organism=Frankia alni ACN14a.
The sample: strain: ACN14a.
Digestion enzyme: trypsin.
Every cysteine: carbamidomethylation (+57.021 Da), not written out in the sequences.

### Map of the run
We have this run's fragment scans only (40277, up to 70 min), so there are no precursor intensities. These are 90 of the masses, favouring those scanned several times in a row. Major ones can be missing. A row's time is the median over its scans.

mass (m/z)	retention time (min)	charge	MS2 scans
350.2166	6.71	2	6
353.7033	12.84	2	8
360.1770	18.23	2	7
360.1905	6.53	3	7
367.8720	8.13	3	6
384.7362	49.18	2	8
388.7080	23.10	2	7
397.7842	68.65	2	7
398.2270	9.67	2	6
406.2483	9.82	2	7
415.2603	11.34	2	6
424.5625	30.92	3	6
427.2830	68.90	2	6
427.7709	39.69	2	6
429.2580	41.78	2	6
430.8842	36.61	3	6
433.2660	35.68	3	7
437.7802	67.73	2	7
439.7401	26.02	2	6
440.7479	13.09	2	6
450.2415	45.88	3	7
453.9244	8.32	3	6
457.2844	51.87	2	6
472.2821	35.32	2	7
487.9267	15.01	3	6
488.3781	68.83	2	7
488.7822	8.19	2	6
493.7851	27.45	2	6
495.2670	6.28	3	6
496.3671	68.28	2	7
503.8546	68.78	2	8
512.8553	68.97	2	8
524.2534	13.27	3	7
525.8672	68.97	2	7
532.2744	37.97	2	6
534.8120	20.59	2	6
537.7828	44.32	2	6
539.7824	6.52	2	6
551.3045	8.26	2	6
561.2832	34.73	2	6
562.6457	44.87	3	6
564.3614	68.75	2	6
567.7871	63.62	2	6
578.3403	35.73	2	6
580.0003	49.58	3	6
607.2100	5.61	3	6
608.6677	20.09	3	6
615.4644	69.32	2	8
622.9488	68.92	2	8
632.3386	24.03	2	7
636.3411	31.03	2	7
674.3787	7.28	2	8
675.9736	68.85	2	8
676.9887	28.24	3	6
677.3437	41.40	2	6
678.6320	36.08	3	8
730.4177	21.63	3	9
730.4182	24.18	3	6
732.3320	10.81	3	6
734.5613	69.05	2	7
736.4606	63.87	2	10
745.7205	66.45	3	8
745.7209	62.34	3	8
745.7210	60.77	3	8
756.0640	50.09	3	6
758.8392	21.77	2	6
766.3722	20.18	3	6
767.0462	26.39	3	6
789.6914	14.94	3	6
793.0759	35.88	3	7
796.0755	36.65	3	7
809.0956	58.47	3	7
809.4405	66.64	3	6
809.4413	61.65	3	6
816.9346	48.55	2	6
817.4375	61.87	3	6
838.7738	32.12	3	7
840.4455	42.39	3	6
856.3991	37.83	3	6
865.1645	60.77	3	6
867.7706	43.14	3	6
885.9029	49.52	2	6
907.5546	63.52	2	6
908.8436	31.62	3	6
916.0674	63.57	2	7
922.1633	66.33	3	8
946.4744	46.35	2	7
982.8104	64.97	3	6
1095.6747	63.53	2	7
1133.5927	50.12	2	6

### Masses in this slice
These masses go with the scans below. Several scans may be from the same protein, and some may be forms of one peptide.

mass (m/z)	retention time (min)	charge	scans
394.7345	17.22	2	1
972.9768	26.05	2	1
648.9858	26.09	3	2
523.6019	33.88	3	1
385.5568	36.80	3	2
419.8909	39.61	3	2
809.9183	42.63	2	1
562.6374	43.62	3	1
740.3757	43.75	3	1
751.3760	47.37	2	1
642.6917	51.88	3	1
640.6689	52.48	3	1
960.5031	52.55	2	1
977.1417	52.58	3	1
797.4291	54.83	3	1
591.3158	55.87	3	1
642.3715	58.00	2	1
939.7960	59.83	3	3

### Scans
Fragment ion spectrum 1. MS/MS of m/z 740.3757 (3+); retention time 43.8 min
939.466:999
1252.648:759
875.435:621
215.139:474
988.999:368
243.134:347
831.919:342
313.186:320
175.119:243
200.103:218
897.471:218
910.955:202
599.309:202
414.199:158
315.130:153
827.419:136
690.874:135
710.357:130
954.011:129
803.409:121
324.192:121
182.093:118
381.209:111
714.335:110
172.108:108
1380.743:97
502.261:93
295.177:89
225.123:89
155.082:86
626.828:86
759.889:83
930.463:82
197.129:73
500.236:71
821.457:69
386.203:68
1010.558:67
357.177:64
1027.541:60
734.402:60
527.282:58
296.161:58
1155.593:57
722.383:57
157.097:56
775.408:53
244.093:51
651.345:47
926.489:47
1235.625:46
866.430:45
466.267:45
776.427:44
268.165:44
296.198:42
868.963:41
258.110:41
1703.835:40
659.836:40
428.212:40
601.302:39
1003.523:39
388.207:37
Explained peaks: y(1) +R = 175.119; y(6) = 775.408; y(6)^2+ = 388.207; y(8) +ID = 1003.523; y(8)^2+ = 502.261; y(11)^2+ +TVD = 659.836; y(12)^2+ +T = 710.357; y(13)^2+ +V = 759.889; y(14)^2+ +S = 803.409; y(15)^2+ +G = 831.919; y(16)^2+ +S = 875.435; y(17)^2+ +A = 910.955; y(18)^2+ +G = 939.466; y(19)^2+ +V = 988.999; b(2) +EL = 243.134; y(16)-H2O^2+ = 866.430; y(18)-H2O^2+ = 930.463; b(2)-H2O = 225.123; b(3)-H2O = 324.192; a(2) = 215.139; internal VG = 157.097
Ranked matches: {"ELVGASGSVTTVDIDREVTDR": "very high"}
Source protein: Protein-L-isoaspartate O-methyltransferase (FRAAL2702, Q0RMA4)
Probable co-eluting peptide: QAIIGADAVKPGATVIDVGMHR (3+), giving b(2) = 200.103; b(3) = 313.186; y(5) = 599.309; y(6) = 714.335; y(7) = 827.419; y(8) = 926.489; y(9) = 1027.541; y(11) = 1155.593; y(12) = 1252.648; y(13) = 1380.743

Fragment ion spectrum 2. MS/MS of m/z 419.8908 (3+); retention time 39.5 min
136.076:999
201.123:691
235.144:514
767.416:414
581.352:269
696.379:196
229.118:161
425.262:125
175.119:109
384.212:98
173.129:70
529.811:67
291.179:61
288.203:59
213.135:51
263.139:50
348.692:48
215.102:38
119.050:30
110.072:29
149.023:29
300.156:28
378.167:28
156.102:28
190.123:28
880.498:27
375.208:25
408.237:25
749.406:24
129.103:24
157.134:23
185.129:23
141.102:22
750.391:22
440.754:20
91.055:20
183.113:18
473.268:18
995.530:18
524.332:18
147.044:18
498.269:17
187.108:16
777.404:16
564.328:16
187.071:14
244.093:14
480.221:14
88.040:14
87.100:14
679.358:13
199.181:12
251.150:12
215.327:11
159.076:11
Explained peaks: y(1) +R = 175.119; y(2) +L = 288.203; y(3) +H = 425.262; y(3)^2+ = 213.135; y(4) +V = 524.332; y(5) +G = 581.352; y(5)^2+ = 291.179; y(6) +D = 696.379; y(6)^2+ = 348.692; y(7) +A = 767.416; y(7)^2+ = 384.212; y(8) +I = 880.498; y(8)^2+ = 440.754; y(9) +D = 995.530; y(9)^2+ = 498.269; b(2) +YV = 263.139; b(3) +D = 378.167; y(3)-NH3 = 408.237; y(5)-NH3 = 564.328; y(6)-NH3 = 679.358; y(7)-H2O = 749.406; y(7)-NH3 = 750.391; y(7)-H2O^2+ = 375.208; a(2) = 235.144; internal IA-CO = 157.134; internal AD-CO = 159.076; internal IA = 185.129; internal AD = 187.071; internal VD-CO = 187.108; internal DI-CO = 201.123; internal VD = 215.102; internal DI = 229.118; internal ADG = 244.093; internal HL = 251.150; internal DIA = 300.156; Imm-D = 88.040; Imm-H = 110.072; Imm-Y = 136.076
Ranked matches: {"YVDIADGVHLR": "very high"}
Source protein: Protein-L-isoaspartate O-methyltransferase (FRAAL2702, Q0RMA4)

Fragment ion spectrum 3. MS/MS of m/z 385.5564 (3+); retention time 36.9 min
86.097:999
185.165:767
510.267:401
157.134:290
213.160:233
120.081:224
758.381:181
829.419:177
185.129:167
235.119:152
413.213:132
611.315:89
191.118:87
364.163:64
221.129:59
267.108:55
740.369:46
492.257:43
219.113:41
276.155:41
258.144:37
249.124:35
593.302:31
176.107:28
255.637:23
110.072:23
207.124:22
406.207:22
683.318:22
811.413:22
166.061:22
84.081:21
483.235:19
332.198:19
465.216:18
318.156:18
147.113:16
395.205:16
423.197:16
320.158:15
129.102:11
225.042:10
Explained peaks: y(1) +K = 147.113; y(2) +E = 276.155; y(3) +H = 413.213; y(4) +P = 510.267; y(4)^2+ = 255.637; y(5) +T = 611.315; y(6) +F = 758.381; y(7) +A = 829.419; b(2) +LV = 213.160; y(1)-H2O = 129.102; y(2)-H2O = 258.144; y(3)-H2O = 395.205; y(4)-H2O = 492.257; y(5)-H2O = 593.302; y(6)-H2O = 740.369; y(7)-H2O = 811.413; y(7)-H2O^2+ = 406.207; a(2) = 185.165; internal LA-CO = 157.134; internal LA = 185.129; internal AF-CO = 191.118; internal PH-CO = 207.124; internal AF = 219.113; internal FT-CO = 221.129; internal PH = 235.119; internal FT = 249.124; internal HE = 267.108; internal AFT = 320.158; internal LAF = 332.198; internal PHE = 364.163; internal FTPH = 483.235; Imm-K-NH3 = 84.081; Imm-L/I = 86.097; Imm-H = 110.072; Imm-F = 120.081
Ranked matches: {"LVLAFTPHEK": "very high"}
Source protein: Protein-L-isoaspartate O-methyltransferase (FRAAL2702, Q0RMA4)

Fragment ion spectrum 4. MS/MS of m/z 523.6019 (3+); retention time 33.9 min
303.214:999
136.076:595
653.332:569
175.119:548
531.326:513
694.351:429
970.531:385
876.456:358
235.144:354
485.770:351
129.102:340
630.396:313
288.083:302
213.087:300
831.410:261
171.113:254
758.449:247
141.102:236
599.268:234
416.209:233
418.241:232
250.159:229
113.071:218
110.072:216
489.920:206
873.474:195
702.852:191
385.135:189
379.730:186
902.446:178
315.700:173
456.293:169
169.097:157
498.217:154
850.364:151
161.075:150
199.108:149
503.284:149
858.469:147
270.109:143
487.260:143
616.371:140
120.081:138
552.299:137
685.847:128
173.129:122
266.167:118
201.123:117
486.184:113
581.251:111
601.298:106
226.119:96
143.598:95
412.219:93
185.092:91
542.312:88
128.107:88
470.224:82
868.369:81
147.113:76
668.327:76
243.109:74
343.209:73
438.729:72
Explained peaks: y(1) +R = 175.119; y(2) +K = 303.214; y(3) +D = 418.241; y(4) +L = 531.326; y(4)^2+ = 266.167; y(5) +V = 630.396; y(5)^2+ = 315.700; y(7) +GA = 758.449; y(7)^2+ = 379.730; y(8) +D = 873.474; y(9) +P = 970.531; y(9)^2+ = 485.770; y(10)^2+ +L = 542.312; y(13)^2+ +DGD = 685.847; y(14)^3+ +P = 489.920; b(2) +TP = 199.108; b(5) +DGD = 486.184; b(6) +L = 599.268; b(9) +PDG = 868.369; y(2)-NH3^2+ = 143.598; b(6)-H2O = 581.251; b(9)-H2O = 850.364; a(2) = 171.113; internal PD-CO = 185.092; internal PD = 213.087; internal PDG = 270.109; internal DGD = 288.083; internal PDGD = 385.135; internal PDGDL = 498.217
Ranked matches: {"TPDGDLPDGAVLDKR": "very high"}
Source protein: Protein-L-isoaspartate O-methyltransferase (FRAAL2702, Q0RMA4)

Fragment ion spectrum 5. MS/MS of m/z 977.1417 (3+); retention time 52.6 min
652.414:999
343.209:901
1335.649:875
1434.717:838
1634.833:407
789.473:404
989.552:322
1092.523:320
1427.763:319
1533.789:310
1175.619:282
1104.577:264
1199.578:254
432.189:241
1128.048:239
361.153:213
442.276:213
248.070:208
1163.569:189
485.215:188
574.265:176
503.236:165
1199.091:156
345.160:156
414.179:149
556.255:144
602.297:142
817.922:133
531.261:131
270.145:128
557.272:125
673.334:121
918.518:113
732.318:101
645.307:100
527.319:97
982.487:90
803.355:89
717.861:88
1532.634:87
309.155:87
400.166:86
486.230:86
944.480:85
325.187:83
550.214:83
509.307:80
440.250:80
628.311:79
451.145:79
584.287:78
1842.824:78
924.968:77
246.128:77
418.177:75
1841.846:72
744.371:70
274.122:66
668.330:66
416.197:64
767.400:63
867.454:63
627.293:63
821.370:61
Explained peaks: y(3) +PAR = 343.209; y(4) +V = 442.276; y(6) +PI = 652.414; y(7) +H = 789.473; y(8) +E = 918.518; y(9) +A = 989.552; y(10) +D = 1104.577; y(11) +A = 1175.619; y(12) +C = 1335.649; y(12)^2+ = 668.330; y(13) +V = 1434.717; y(13)^2+ = 717.861; y(14) +V = 1533.789; y(14)^2+ = 767.400; y(15) +T = 1634.833; y(15)^2+ = 817.922; y(16)^2+ +V = 867.454; y(17)^2+ +D = 924.968; y(18)^2+ +D = 982.487; y(20)^2+ +GY = 1092.523; y(21)^2+ +A = 1128.048; y(22)^2+ +A = 1163.569; y(23)^2+ +A = 1199.091; b(4) = 418.177; b(5) +L = 531.261; b(6) +A = 602.297; b(7) +A = 673.334; b(8) +A = 744.371; b(4)-H2O = 400.166; b(6)-H2O = 584.287; internal CL-CO = 246.128; internal SC = 248.070; internal CL = 274.122; internal CLA = 345.160; internal SCL = 361.153; internal CLAA = 416.197; internal SCLA = 432.189; internal GYDD = 451.145
Ranked matches: {"AVSCLAAAGYDDVTVVCADAEHPIVPAR isolated at M+2": "very high"}
Source protein: Protein-L-isoaspartate O-methyltransferase (FRAAL2702, Q0RMA4)

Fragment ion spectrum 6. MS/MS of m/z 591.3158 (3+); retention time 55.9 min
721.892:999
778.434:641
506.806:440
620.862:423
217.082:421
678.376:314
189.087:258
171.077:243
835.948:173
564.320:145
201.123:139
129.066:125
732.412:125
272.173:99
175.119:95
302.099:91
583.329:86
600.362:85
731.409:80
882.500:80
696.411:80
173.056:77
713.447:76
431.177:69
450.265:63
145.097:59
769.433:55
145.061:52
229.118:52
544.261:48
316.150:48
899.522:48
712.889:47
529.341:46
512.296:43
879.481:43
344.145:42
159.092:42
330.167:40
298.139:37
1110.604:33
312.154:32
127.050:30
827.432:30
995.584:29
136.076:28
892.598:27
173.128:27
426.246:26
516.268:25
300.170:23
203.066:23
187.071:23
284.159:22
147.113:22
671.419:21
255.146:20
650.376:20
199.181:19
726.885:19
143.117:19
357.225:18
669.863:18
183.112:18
Explained peaks: y(1) +R = 175.119; y(2) +P = 272.173; y(5) +ATR = 600.362; y(6) +L = 713.447; y(6)^2+ = 357.225; y(7) +W = 899.522; y(7)^2+ = 450.265; y(8)^2+ +L = 506.806; y(9)^2+ +D = 564.320; y(10)^2+ +L = 620.862; y(11)^2+ +D = 678.376; y(12)^2+ +S = 721.892; y(13)^2+ +L = 778.434; y(14)^2+ +D = 835.948; b(2) +TD = 217.082; b(3) +L = 330.167; y(2)-NH3 = 255.146; y(4)-NH3 = 512.296; y(5)-NH3 = 583.329; y(6)-NH3 = 696.411; y(7)-NH3 = 882.500; y(8)-NH3 = 995.584; y(9)-NH3 = 1110.604; y(11)-NH3^2+ = 669.863; y(12)-H2O^2+ = 712.889; y(13)-H2O^2+ = 769.433; y(14)-NH3^2+ = 827.432; b(3)-H2O = 312.154; a(2) = 189.087; internal LS-CO = 173.128; internal LS-H2O = 183.112; internal LS = 201.123; internal SD = 203.066; internal DL = 229.118; internal DLS-H2O = 298.139; internal LW = 300.170; internal DLS = 316.150; internal DLD = 344.145; internal ATRP = 426.246; internal DLSD = 431.177; Imm-W = 159.092
Ranked matches: {"TDLSDLDLWLATRPR": "very high"}
Source protein: Protein-L-isoaspartate O-methyltransferase (FRAAL2702, Q0RMA4)

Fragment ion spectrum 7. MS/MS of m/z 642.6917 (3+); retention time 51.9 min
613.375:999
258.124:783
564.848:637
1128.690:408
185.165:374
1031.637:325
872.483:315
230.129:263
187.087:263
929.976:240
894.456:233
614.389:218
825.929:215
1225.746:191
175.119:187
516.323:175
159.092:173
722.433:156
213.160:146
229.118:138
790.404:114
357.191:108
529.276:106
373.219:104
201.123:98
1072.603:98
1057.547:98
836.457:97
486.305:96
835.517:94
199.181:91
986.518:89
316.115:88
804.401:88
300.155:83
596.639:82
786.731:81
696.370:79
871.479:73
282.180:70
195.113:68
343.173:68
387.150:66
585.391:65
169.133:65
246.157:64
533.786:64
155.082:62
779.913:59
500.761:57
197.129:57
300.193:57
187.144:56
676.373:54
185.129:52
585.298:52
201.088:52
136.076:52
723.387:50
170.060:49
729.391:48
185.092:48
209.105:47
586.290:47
Explained peaks: y(1) +R = 175.119; y(3) +PT = 373.219; y(4) +L = 486.305; y(6) +HV = 722.433; y(7) +L = 835.517; y(9) +PV = 1031.637; y(9)^2+ = 516.323; y(10) +P = 1128.690; y(10)^2+ = 564.848; y(11) +P = 1225.746; y(11)^2+ = 613.375; b(2) +AW = 258.124; b(3) +V = 357.191; a(2) = 230.129; internal PV-CO = 169.133; internal SP = 185.092; internal VL-CO = 185.165; internal PP = 195.113; internal PV = 197.129; internal EA = 201.088; internal VE-CO = 201.123; internal VL = 213.160; internal VE = 229.118; internal VEA = 300.155; Imm-W = 159.092
Ranked matches: {"AWVEAGSPPPVLHVLPTR": "very high"}
Source protein: Protein-L-isoaspartate O-methyltransferase (FRAAL2702, Q0RMA4)

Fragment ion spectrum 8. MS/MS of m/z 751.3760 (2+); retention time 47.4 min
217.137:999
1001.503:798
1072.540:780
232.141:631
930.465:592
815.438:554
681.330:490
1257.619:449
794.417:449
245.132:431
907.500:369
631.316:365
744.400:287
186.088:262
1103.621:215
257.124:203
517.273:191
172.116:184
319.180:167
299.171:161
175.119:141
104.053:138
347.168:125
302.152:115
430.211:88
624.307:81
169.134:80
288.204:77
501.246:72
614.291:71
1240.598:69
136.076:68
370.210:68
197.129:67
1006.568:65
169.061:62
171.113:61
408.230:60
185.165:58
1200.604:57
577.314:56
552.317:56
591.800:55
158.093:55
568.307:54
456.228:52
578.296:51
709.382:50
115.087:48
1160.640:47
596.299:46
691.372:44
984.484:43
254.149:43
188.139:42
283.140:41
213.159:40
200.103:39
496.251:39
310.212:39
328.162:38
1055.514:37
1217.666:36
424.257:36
Explained peaks: y(1) +R = 175.119; y(2) +G = 232.141; y(3) +D = 347.168; y(5) +GL = 517.273; y(6) +N = 631.316; y(7) +L = 744.400; y(8) +A = 815.438; y(9) +D = 930.465; y(10) +A = 1001.503; y(11) +A = 1072.540; y(12) +Q = 1200.604; y(13) +G = 1257.619; b(2) +ML = 245.132; b(3) +G = 302.152; b(4) +Q = 430.211; b(5) +A = 501.246; y(1)-NH3 = 158.093; y(6)-NH3 = 614.291; y(10)-NH3 = 984.484; y(11)-NH3 = 1055.514; y(12)-H2O^2+ = 591.800; y(13)-NH3 = 1240.598; a(2) = 217.137; internal LG = 171.113; internal GQ = 186.088; internal QA = 200.103; internal GQA = 257.124; internal LGQ = 299.171; internal GQAA = 328.162; internal LGQA = 370.210; Imm-M = 104.053
Ranked matches: {"MLGQAADALNGLDGR": "very high"}
Source protein: Protein-L-isoaspartate O-methyltransferase (FRAAL2702, Q0RMA4)

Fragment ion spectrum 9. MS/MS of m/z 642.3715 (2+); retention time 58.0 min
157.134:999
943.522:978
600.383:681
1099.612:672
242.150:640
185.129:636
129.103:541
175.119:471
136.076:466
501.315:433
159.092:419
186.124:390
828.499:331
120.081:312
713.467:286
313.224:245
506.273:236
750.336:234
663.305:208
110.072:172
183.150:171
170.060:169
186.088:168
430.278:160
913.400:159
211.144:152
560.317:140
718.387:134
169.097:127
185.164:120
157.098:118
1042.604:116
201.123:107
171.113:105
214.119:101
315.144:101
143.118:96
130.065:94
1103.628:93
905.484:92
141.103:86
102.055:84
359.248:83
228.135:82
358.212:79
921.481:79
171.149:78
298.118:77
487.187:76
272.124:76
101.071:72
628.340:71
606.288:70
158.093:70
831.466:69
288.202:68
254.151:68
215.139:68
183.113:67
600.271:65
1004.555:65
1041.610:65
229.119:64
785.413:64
Explained peaks: y(1) +R = 175.119; y(2) +L = 288.202; y(4) +AA = 430.278; y(5) +A = 501.315; y(6) +V = 600.383; y(7) +I = 713.467; y(8) +D = 828.499; y(9) +D = 943.522; y(11) +GV = 1099.612; b(2) +AL = 185.129; b(3) +G = 242.150; y(1)-NH3 = 158.093; a(2) = 157.134; internal GV-CO = 129.103; internal LG-CO = 143.118; internal GV = 157.098; internal LG = 171.113; internal DI-CO = 201.123; internal AAA = 214.119; internal DI = 229.119; internal GVD = 272.124
Ranked matches: {"ALGVDDIVAAALR": "very high"}
Source protein: Transcriptional regulator of the TetR family (FRAAL3991, Q0RIN5)
Probable co-eluting peptide: ANLEPIFLLYSGGGETSR (3+), giving b(2) = 186.088; y(6) = 606.288; y(7) = 663.305; y(8) = 750.336; y(9) = 913.400

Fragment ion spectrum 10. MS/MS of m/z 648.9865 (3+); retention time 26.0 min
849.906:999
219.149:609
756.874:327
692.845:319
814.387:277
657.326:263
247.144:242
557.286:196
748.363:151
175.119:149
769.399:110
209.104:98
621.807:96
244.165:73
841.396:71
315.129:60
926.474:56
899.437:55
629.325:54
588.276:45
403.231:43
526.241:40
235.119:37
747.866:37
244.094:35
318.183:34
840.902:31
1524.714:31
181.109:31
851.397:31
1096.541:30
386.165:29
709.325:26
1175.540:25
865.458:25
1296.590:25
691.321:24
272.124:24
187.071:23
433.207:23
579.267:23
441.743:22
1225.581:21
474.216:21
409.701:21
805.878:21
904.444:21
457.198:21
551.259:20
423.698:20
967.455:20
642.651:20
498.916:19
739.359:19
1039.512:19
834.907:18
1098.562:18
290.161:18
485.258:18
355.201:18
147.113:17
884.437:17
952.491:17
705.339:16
Explained peaks: y(1) +R = 175.119; y(3) +VE = 403.231; y(5) +PE = 629.325; y(7)^2+ +PR = 441.743; y(8)^2+ +S = 485.258; y(10)^2+ +GS = 557.286; y(11)^2+ +E = 621.807; y(12)^2+ +A = 657.326; y(13)^2+ +A = 692.845; y(14)^2+ +Q = 756.874; y(15)^2+ +D = 814.387; y(16)^2+ +A = 849.906; y(17)^2+ +V = 899.437; b(2) +FV = 247.144; b(3) +A = 318.183; b(4) +D = 433.207; y(7)-NH3 = 865.458; y(8)-NH3 = 952.491; y(9)-NH3 = 1039.512; y(10)-NH3 = 1096.541; y(11)-NH3 = 1225.581; y(14)-H2O^2+ = 747.866; y(14)-NH3^2+ = 748.363; y(15)-NH3^2+ = 805.878; y(16)-H2O^2+ = 840.902; y(16)-NH3^2+ = 841.396; b(15)-H2O = 1524.714; a(2) = 219.149; internal AD = 187.071; internal DQ = 244.094; internal AAE = 272.124; internal ADQ = 315.129; internal ADQA = 386.165
Ranked matches: {"FVADQAAEGSSPRPEVER": "very high"}
Source protein: Protein-L-isoaspartate O-methyltransferase (FRAAL2702, Q0RMA4)

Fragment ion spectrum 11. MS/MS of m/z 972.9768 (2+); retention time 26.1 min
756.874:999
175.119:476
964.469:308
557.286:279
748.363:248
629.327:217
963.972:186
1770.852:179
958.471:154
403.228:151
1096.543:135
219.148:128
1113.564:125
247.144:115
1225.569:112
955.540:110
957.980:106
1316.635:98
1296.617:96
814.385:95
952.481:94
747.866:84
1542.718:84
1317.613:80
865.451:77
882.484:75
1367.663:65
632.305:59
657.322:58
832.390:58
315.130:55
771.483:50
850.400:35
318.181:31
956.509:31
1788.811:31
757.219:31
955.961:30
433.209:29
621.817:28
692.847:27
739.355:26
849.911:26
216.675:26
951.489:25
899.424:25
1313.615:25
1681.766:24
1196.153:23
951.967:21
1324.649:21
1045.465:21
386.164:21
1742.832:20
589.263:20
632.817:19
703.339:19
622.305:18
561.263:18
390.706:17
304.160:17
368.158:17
Same neutral mass as scan 10, at another charge and at about the same time. The peaks in common include scan 10's y(10)^2+, y(11)^2+, y(12)^2+, y(13)^2+, y(14)^2+, y(15)^2+, y(16)^2+ and y(17)^2+.
Explained peaks: y(1) +R = 175.119; y(2) +E = 304.160; y(3) +V = 403.228; y(5) +PE = 629.327; y(7) +PR = 882.484; y(10) +GSS = 1113.564; y(10)^2+ = 557.286; y(11)^2+ +E = 621.817; y(12)^2+ +A = 657.322; y(13)^2+ +A = 692.847; y(14)^2+ +Q = 756.874; y(15)^2+ +D = 814.385; y(16)^2+ +A = 849.911; y(17)^2+ +V = 899.424; b(2) +FV = 247.144; b(3) +A = 318.181; b(4) +D = 433.209; b(5) +Q = 561.263; b(6) +A = 632.305; b(7) +A = 703.339; b(8) +E = 832.390; b(13) = 1316.635; b(15) +PE = 1542.718; b(17) +VE = 1770.852; y(7)-NH3 = 865.451; y(8)-H2O = 951.489; y(8)-NH3 = 952.481; y(10)-NH3 = 1096.543; y(11)-NH3 = 1225.569; y(12)-NH3 = 1296.617; y(13)-NH3 = 1367.663; y(14)-H2O^2+ = 747.866; y(14)-NH3^2+ = 748.363; y(16)-NH3 = 1681.766; b(11)-H2O = 1045.465; a(2) = 219.148; a(17) = 1742.832; parent-H2O^2+ = 963.972; parent-NH3^2+ = 964.469; internal ADQ = 315.130
Ranked matches: {"FVADQAAEGSSPRPEVER": "very high"}
Source protein: Protein-L-isoaspartate O-methyltransferase (FRAAL2702, Q0RMA4)

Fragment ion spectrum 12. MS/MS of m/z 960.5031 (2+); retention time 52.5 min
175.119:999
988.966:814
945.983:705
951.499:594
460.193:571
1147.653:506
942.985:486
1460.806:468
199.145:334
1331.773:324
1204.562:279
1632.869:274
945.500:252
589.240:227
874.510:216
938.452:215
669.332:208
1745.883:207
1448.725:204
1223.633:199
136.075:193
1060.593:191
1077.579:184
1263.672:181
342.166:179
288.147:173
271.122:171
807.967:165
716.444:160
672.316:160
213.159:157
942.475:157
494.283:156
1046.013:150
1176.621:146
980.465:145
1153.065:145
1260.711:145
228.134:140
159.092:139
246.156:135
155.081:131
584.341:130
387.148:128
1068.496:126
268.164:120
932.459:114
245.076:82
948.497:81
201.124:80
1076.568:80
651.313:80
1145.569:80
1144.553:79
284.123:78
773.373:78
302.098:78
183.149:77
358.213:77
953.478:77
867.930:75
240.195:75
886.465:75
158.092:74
Explained peaks: y(1) +R = 175.119; y(2) +A = 246.156; y(6) = 716.444; y(8) +SA = 874.510; y(11) +SSV = 1147.653; y(12) +I = 1260.711; y(13) +A = 1331.773; y(14) +E = 1460.806; y(16) +GD = 1632.869; b(2) +MR = 288.147; b(4) +GD = 460.193; b(5) +E = 589.240; b(7) +AI = 773.373; b(12) = 1204.562; b(13)^2+ +P = 651.313; b(17) = 1745.883; y(1)-NH3 = 158.092; y(17)-NH3^2+ = 886.465; b(2)-NH3 = 271.122; parent-H2O^2+ = 951.499; internal IS = 201.124; internal DE = 245.076; internal GDE = 302.098; internal PFL = 358.213
Ranked matches: {"MRGDEAISSVSAPFLIAR": "very high"}
Source protein: Protein-L-isoaspartate O-methyltransferase (FRAAL2702, Q0RMA4)

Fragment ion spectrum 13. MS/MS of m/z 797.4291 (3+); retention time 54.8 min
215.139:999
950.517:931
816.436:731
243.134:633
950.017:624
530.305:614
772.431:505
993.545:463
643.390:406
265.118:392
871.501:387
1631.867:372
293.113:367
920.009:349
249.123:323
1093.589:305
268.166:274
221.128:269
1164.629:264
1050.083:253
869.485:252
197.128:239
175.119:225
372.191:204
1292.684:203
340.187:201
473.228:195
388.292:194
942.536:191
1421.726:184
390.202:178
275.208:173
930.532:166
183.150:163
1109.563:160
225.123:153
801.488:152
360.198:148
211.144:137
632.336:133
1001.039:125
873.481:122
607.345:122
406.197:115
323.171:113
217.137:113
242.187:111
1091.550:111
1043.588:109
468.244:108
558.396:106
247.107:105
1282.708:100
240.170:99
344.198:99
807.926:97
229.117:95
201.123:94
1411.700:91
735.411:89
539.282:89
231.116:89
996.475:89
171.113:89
Explained peaks: y(2) +KK = 275.208; y(3) +L = 388.292; y(5) +AV = 558.396; y(7) +NE = 801.488; y(8) +E = 930.532; y(9) +Y = 1093.589; y(10) +A = 1164.629; y(11) +Q = 1292.684; y(12) +E = 1421.726; y(14) +PL = 1631.867; y(14)^2+ = 816.436; y(17)^2+ +PGL = 950.017; b(2) +EL = 243.134; b(3) +F = 390.202; y(14)-NH3^2+ = 807.926; b(2)-H2O = 225.123; b(3)-H2O = 372.191; a(2) = 215.139; internal GL = 171.113; internal LP-CO = 183.150; internal LP = 211.144; internal FT-CO = 221.128; internal LK = 242.187; internal FT = 249.123; internal YE-CO = 265.118; internal PGL = 268.166; internal YE = 293.113; internal PLE = 340.187; internal PLEQ = 468.244; internal PLEQA = 539.282; internal PGLPLE = 607.345; y(17)^2+ iso1 = 950.517
Ranked matches: {"ELFTPGLPLEQAYENEAVLKK isolated at M+1": "very high"}
Source protein: Protein-L-isoaspartate O-methyltransferase (FRAAL2702, Q0RMA4)

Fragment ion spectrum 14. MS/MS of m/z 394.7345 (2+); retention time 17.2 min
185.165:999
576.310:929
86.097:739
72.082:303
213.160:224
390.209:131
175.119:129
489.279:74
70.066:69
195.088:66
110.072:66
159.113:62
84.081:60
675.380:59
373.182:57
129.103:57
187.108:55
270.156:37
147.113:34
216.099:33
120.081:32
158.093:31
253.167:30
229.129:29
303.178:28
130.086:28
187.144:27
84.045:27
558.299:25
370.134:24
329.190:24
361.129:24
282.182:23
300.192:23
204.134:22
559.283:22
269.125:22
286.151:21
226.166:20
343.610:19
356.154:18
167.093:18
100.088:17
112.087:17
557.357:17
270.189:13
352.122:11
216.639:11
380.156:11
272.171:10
Explained peaks: y(1) +R = 175.119; y(2) +Q = 303.178; y(3) +S = 390.209; y(4) +V = 489.279; y(5) +S = 576.310; y(6) +V = 675.380; b(2) +LV = 213.160; b(3) +S = 300.192; y(1)-NH3 = 158.093; y(2)-NH3 = 286.151; y(3)-NH3 = 373.182; y(5)-H2O = 558.299; y(5)-NH3 = 559.283; y(6)-H2O^2+ = 329.190; b(3)-H2O = 282.182; a(2) = 185.165; internal VS-CO = 159.113; internal VS = 187.108; internal SQ = 216.099; Imm-V = 72.082; Imm-Q-NH3 = 84.045; Imm-L/I = 86.097; Imm-R-NH3 = 112.087
Ranked matches: {"LVSVSQR": "very high"}
Source protein: Protein-L-isoaspartate O-methyltransferase (FRAAL2702, Q0RMA4)

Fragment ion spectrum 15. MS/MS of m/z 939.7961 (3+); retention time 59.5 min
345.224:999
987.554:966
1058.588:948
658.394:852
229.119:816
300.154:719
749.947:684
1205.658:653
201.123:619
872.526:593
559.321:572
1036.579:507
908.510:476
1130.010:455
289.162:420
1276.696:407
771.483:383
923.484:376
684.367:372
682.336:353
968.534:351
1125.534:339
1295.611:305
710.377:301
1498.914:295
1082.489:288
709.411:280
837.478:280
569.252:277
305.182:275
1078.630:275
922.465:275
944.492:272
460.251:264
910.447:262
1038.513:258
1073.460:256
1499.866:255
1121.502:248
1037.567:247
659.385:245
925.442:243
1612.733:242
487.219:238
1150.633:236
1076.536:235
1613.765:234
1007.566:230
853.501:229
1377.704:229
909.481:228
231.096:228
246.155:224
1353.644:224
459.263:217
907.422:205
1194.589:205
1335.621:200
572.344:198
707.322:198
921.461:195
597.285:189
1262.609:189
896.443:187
Explained peaks: y(3) +GLR = 345.224; y(4) +D = 460.251; y(5) +V = 559.321; y(6) +V = 658.394; y(7) +L = 771.483; y(8) +T = 872.526; y(9) +D = 987.554; y(10) +A = 1058.588; y(11) +F = 1205.658; y(12) +A = 1276.696; b(2) +VE = 229.119; b(3) +A = 300.154; b(10) = 1125.534; b(15) = 1612.733; b(17)-NH3^2+ = 907.422; a(2) = 201.123
Ranked matches: {"VEAMWSQVHGSDLTAFADTLVVDGLR": "high"}
Source protein: Transcriptional regulator of the TetR family (FRAAL3991, Q0RIN5)

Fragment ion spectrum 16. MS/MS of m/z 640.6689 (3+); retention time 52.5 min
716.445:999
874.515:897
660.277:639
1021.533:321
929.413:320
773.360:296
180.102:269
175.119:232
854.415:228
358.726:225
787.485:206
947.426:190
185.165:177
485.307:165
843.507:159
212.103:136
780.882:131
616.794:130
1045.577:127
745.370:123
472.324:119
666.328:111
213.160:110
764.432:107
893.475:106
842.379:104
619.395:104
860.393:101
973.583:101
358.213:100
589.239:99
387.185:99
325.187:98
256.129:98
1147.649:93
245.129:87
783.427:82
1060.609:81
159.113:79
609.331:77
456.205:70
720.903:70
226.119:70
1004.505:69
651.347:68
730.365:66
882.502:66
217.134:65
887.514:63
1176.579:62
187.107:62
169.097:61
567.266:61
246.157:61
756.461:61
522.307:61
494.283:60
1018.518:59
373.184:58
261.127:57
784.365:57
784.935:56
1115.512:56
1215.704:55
Same neutral mass as scan 12, at another charge and at about the same time. Recurring here: scan 12's b(5), b(7), y(1), y(2), y(6), y(8) and y(11).
Explained peaks: y(1) +R = 175.119; y(2) +A = 246.157; y(4) +LI = 472.324; y(5) +F = 619.395; y(6) +P = 716.445; y(6)^2+ = 358.726; y(7) +A = 787.485; y(8) +S = 874.515; y(9) +V = 973.583; y(10) +S = 1060.609; y(11) +S = 1147.649; b(5) = 589.239; b(6) +A = 660.277; b(7) +I = 773.360; b(7)^2+ = 387.185; b(8) +S = 860.393; b(9) +S = 947.426; b(11)^2+ +VS = 567.266; b(8)-H2O = 842.379; b(9)-H2O = 929.413; b(11)-H2O = 1115.512; a(7) = 745.370; internal SV-CO = 159.113; internal AP = 169.097; internal SV = 187.107; internal PF-CO = 217.134; internal PF = 245.129; internal SAP = 256.129; internal PFL = 358.213
Ranked matches: {"MRGDEAISSVSAPFLIAR": "very high"}
Source protein: Protein-L-isoaspartate O-methyltransferase (FRAAL2702, Q0RMA4)

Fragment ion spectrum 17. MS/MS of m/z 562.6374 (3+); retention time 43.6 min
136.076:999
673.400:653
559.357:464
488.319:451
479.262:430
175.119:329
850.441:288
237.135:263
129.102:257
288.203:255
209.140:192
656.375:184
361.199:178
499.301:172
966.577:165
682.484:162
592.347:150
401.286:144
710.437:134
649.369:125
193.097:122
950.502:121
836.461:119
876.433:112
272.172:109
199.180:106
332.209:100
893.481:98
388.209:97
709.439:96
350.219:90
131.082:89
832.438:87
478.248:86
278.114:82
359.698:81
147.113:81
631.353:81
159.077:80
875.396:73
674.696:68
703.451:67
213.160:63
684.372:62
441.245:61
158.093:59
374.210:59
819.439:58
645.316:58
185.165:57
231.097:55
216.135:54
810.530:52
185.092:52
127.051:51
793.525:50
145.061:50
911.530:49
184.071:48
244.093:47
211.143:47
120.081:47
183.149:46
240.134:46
Explained peaks: y(1) +R = 175.119; y(2) +L = 288.203; y(3) +L = 401.286; y(4) +S = 488.319; y(5) +A = 559.357; y(6) +N = 673.400; y(7) +Y = 836.461; y(8) +G = 893.481; y(9) +G = 950.502; b(2) +HV = 237.135; b(3) +L = 350.219; b(4) +E = 479.262; b(4)^2+ = 240.134; b(5) +I = 592.347; b(6) +G = 649.369; b(9) +SGG = 850.441; y(1)-NH3 = 158.093; y(6)-NH3 = 656.375; y(7)-NH3 = 819.439; b(3)-H2O = 332.209; b(6)-H2O = 631.353; b(7)-H2O^2+ = 359.698; b(8)-H2O^2+ = 388.209; b(9)-H2O = 832.438; a(2) = 209.140; internal GS-H2O = 127.051; internal AS-CO = 131.082; internal GS = 145.061; internal AS = 159.077; internal VL-CO = 185.165; internal VL = 213.160; internal YN = 278.114; Imm-Y = 136.076
Ranked matches: {"HVLEIGSGGYNASLLR": "very high"}
Source protein: Protein-L-isoaspartate O-methyltransferase (FRAAL2702, Q0RMA4)

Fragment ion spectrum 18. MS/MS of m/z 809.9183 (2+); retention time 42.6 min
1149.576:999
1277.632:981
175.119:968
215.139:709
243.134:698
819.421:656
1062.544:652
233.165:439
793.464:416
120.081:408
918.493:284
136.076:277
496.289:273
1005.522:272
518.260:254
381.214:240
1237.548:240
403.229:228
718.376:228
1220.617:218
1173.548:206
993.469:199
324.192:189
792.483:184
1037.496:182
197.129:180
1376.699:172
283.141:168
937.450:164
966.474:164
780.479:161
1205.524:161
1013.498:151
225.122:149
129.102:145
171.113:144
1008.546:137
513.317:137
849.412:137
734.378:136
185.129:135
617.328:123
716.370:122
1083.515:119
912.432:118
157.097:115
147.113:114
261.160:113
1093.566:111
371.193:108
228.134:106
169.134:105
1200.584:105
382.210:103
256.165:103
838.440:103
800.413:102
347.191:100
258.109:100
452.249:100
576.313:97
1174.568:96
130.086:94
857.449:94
Compared with scan 1, the neutral mass is about 600.28 Da lighter. Recurring here: that scan's b(2) and y(1). Moved by the same mass: scan 1's y(8) to 403.229 (y(3) here).
Explained peaks: y(1) +R = 175.119; y(3) +ID = 403.229; y(4) +D = 518.260; y(5) +V = 617.328; y(6) +T = 718.376; y(7) +T = 819.421; y(8) +V = 918.493; y(9) +S = 1005.522; y(10) +G = 1062.544; y(11) +S = 1149.576; y(12) +A = 1220.617; y(13) +G = 1277.632; y(14) +V = 1376.699; b(2) +EL = 243.134; b(9) = 800.413; b(2)-H2O = 225.122; b(3)-H2O = 324.192; b(4)-H2O = 381.214; b(5)-H2O = 452.249; a(2) = 215.139; internal VG-CO = 129.102; internal VG = 157.097; internal VGA = 228.134
Ranked matches: {"ELVGASGSVTTVDIDR": "very high"}
Source protein: Protein-L-isoaspartate O-methyltransferase (FRAAL2702, Q0RMA4)

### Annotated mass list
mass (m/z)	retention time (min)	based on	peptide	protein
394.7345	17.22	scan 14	LVSVSQR	Protein-L-isoaspartate O-methyltransferase (Q0RMA4)
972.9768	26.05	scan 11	FVADQAAEGSSPRPEVER	Protein-L-isoaspartate O-methyltransferase (Q0RMA4)
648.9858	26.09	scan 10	FVADQAAEGSSPRPEVER	Protein-L-isoaspartate O-methyltransferase (Q0RMA4)
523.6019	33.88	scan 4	TPDGDLPDGAVLDKR	Protein-L-isoaspartate O-methyltransferase (Q0RMA4)
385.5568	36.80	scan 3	LVLAFTPHEK	Protein-L-isoaspartate O-methyltransferase (Q0RMA4)
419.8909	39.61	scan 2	YVDIADGVHLR	Protein-L-isoaspartate O-methyltransferase (Q0RMA4)
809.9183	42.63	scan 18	ELVGASGSVTTVDIDR	Protein-L-isoaspartate O-methyltransferase (Q0RMA4)
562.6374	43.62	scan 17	HVLEIGSGGYNASLLR	Protein-L-isoaspartate O-methyltransferase (Q0RMA4)
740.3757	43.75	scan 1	ELVGASGSVTTVDIDREVTDR	Protein-L-isoaspartate O-methyltransferase (Q0RMA4)
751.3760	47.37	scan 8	MLGQAADALNGLDGR	Protein-L-isoaspartate O-methyltransferase (Q0RMA4)
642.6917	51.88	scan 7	AWVEAGSPPPVLHVLPTR	Protein-L-isoaspartate O-methyltransferase (Q0RMA4)
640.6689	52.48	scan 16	MRGDEAISSVSAPFLIAR	Protein-L-isoaspartate O-methyltransferase (Q0RMA4)
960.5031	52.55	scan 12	MRGDEAISSVSAPFLIAR	Protein-L-isoaspartate O-methyltransferase (Q0RMA4)
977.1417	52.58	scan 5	AVSCLAAAGYDDVTVVCADAEHPIVPAR isolated at M+2	Protein-L-isoaspartate O-methyltransferase (Q0RMA4)
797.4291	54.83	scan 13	ELFTPGLPLEQAYENEAVLKK isolated at M+1	Protein-L-isoaspartate O-methyltransferase (Q0RMA4)
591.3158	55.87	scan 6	TDLSDLDLWLATRPR	Protein-L-isoaspartate O-methyltransferase (Q0RMA4)
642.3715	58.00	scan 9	ALGVDDIVAAALR	Transcriptional regulator of the TetR family (Q0RIN5)
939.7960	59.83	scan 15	VEAMWSQVHGSDLTAFADTLVVDGLR	Transcriptional regulator of the TetR family (Q0RIN5)

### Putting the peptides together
- Scans 1, 2, 3, 4, 5, 6, 7, 8, 10, 11, 12, 13, 14, 16, 17 and 18: 14 peptides of Protein-L-isoaspartate O-methyltransferase (FRAAL2702, Q0RMA4). These scans cover residues 20-37, 45-163, 213-219, 236-246, 279-293, 368-400 and 404-413 of its 416 residues.
- Scans 9 and 15: 2 peptides of Transcriptional regulator of the TetR family (FRAAL3991, Q0RIN5). These scans cover residues 3-15 and 170-195 of its 208 residues.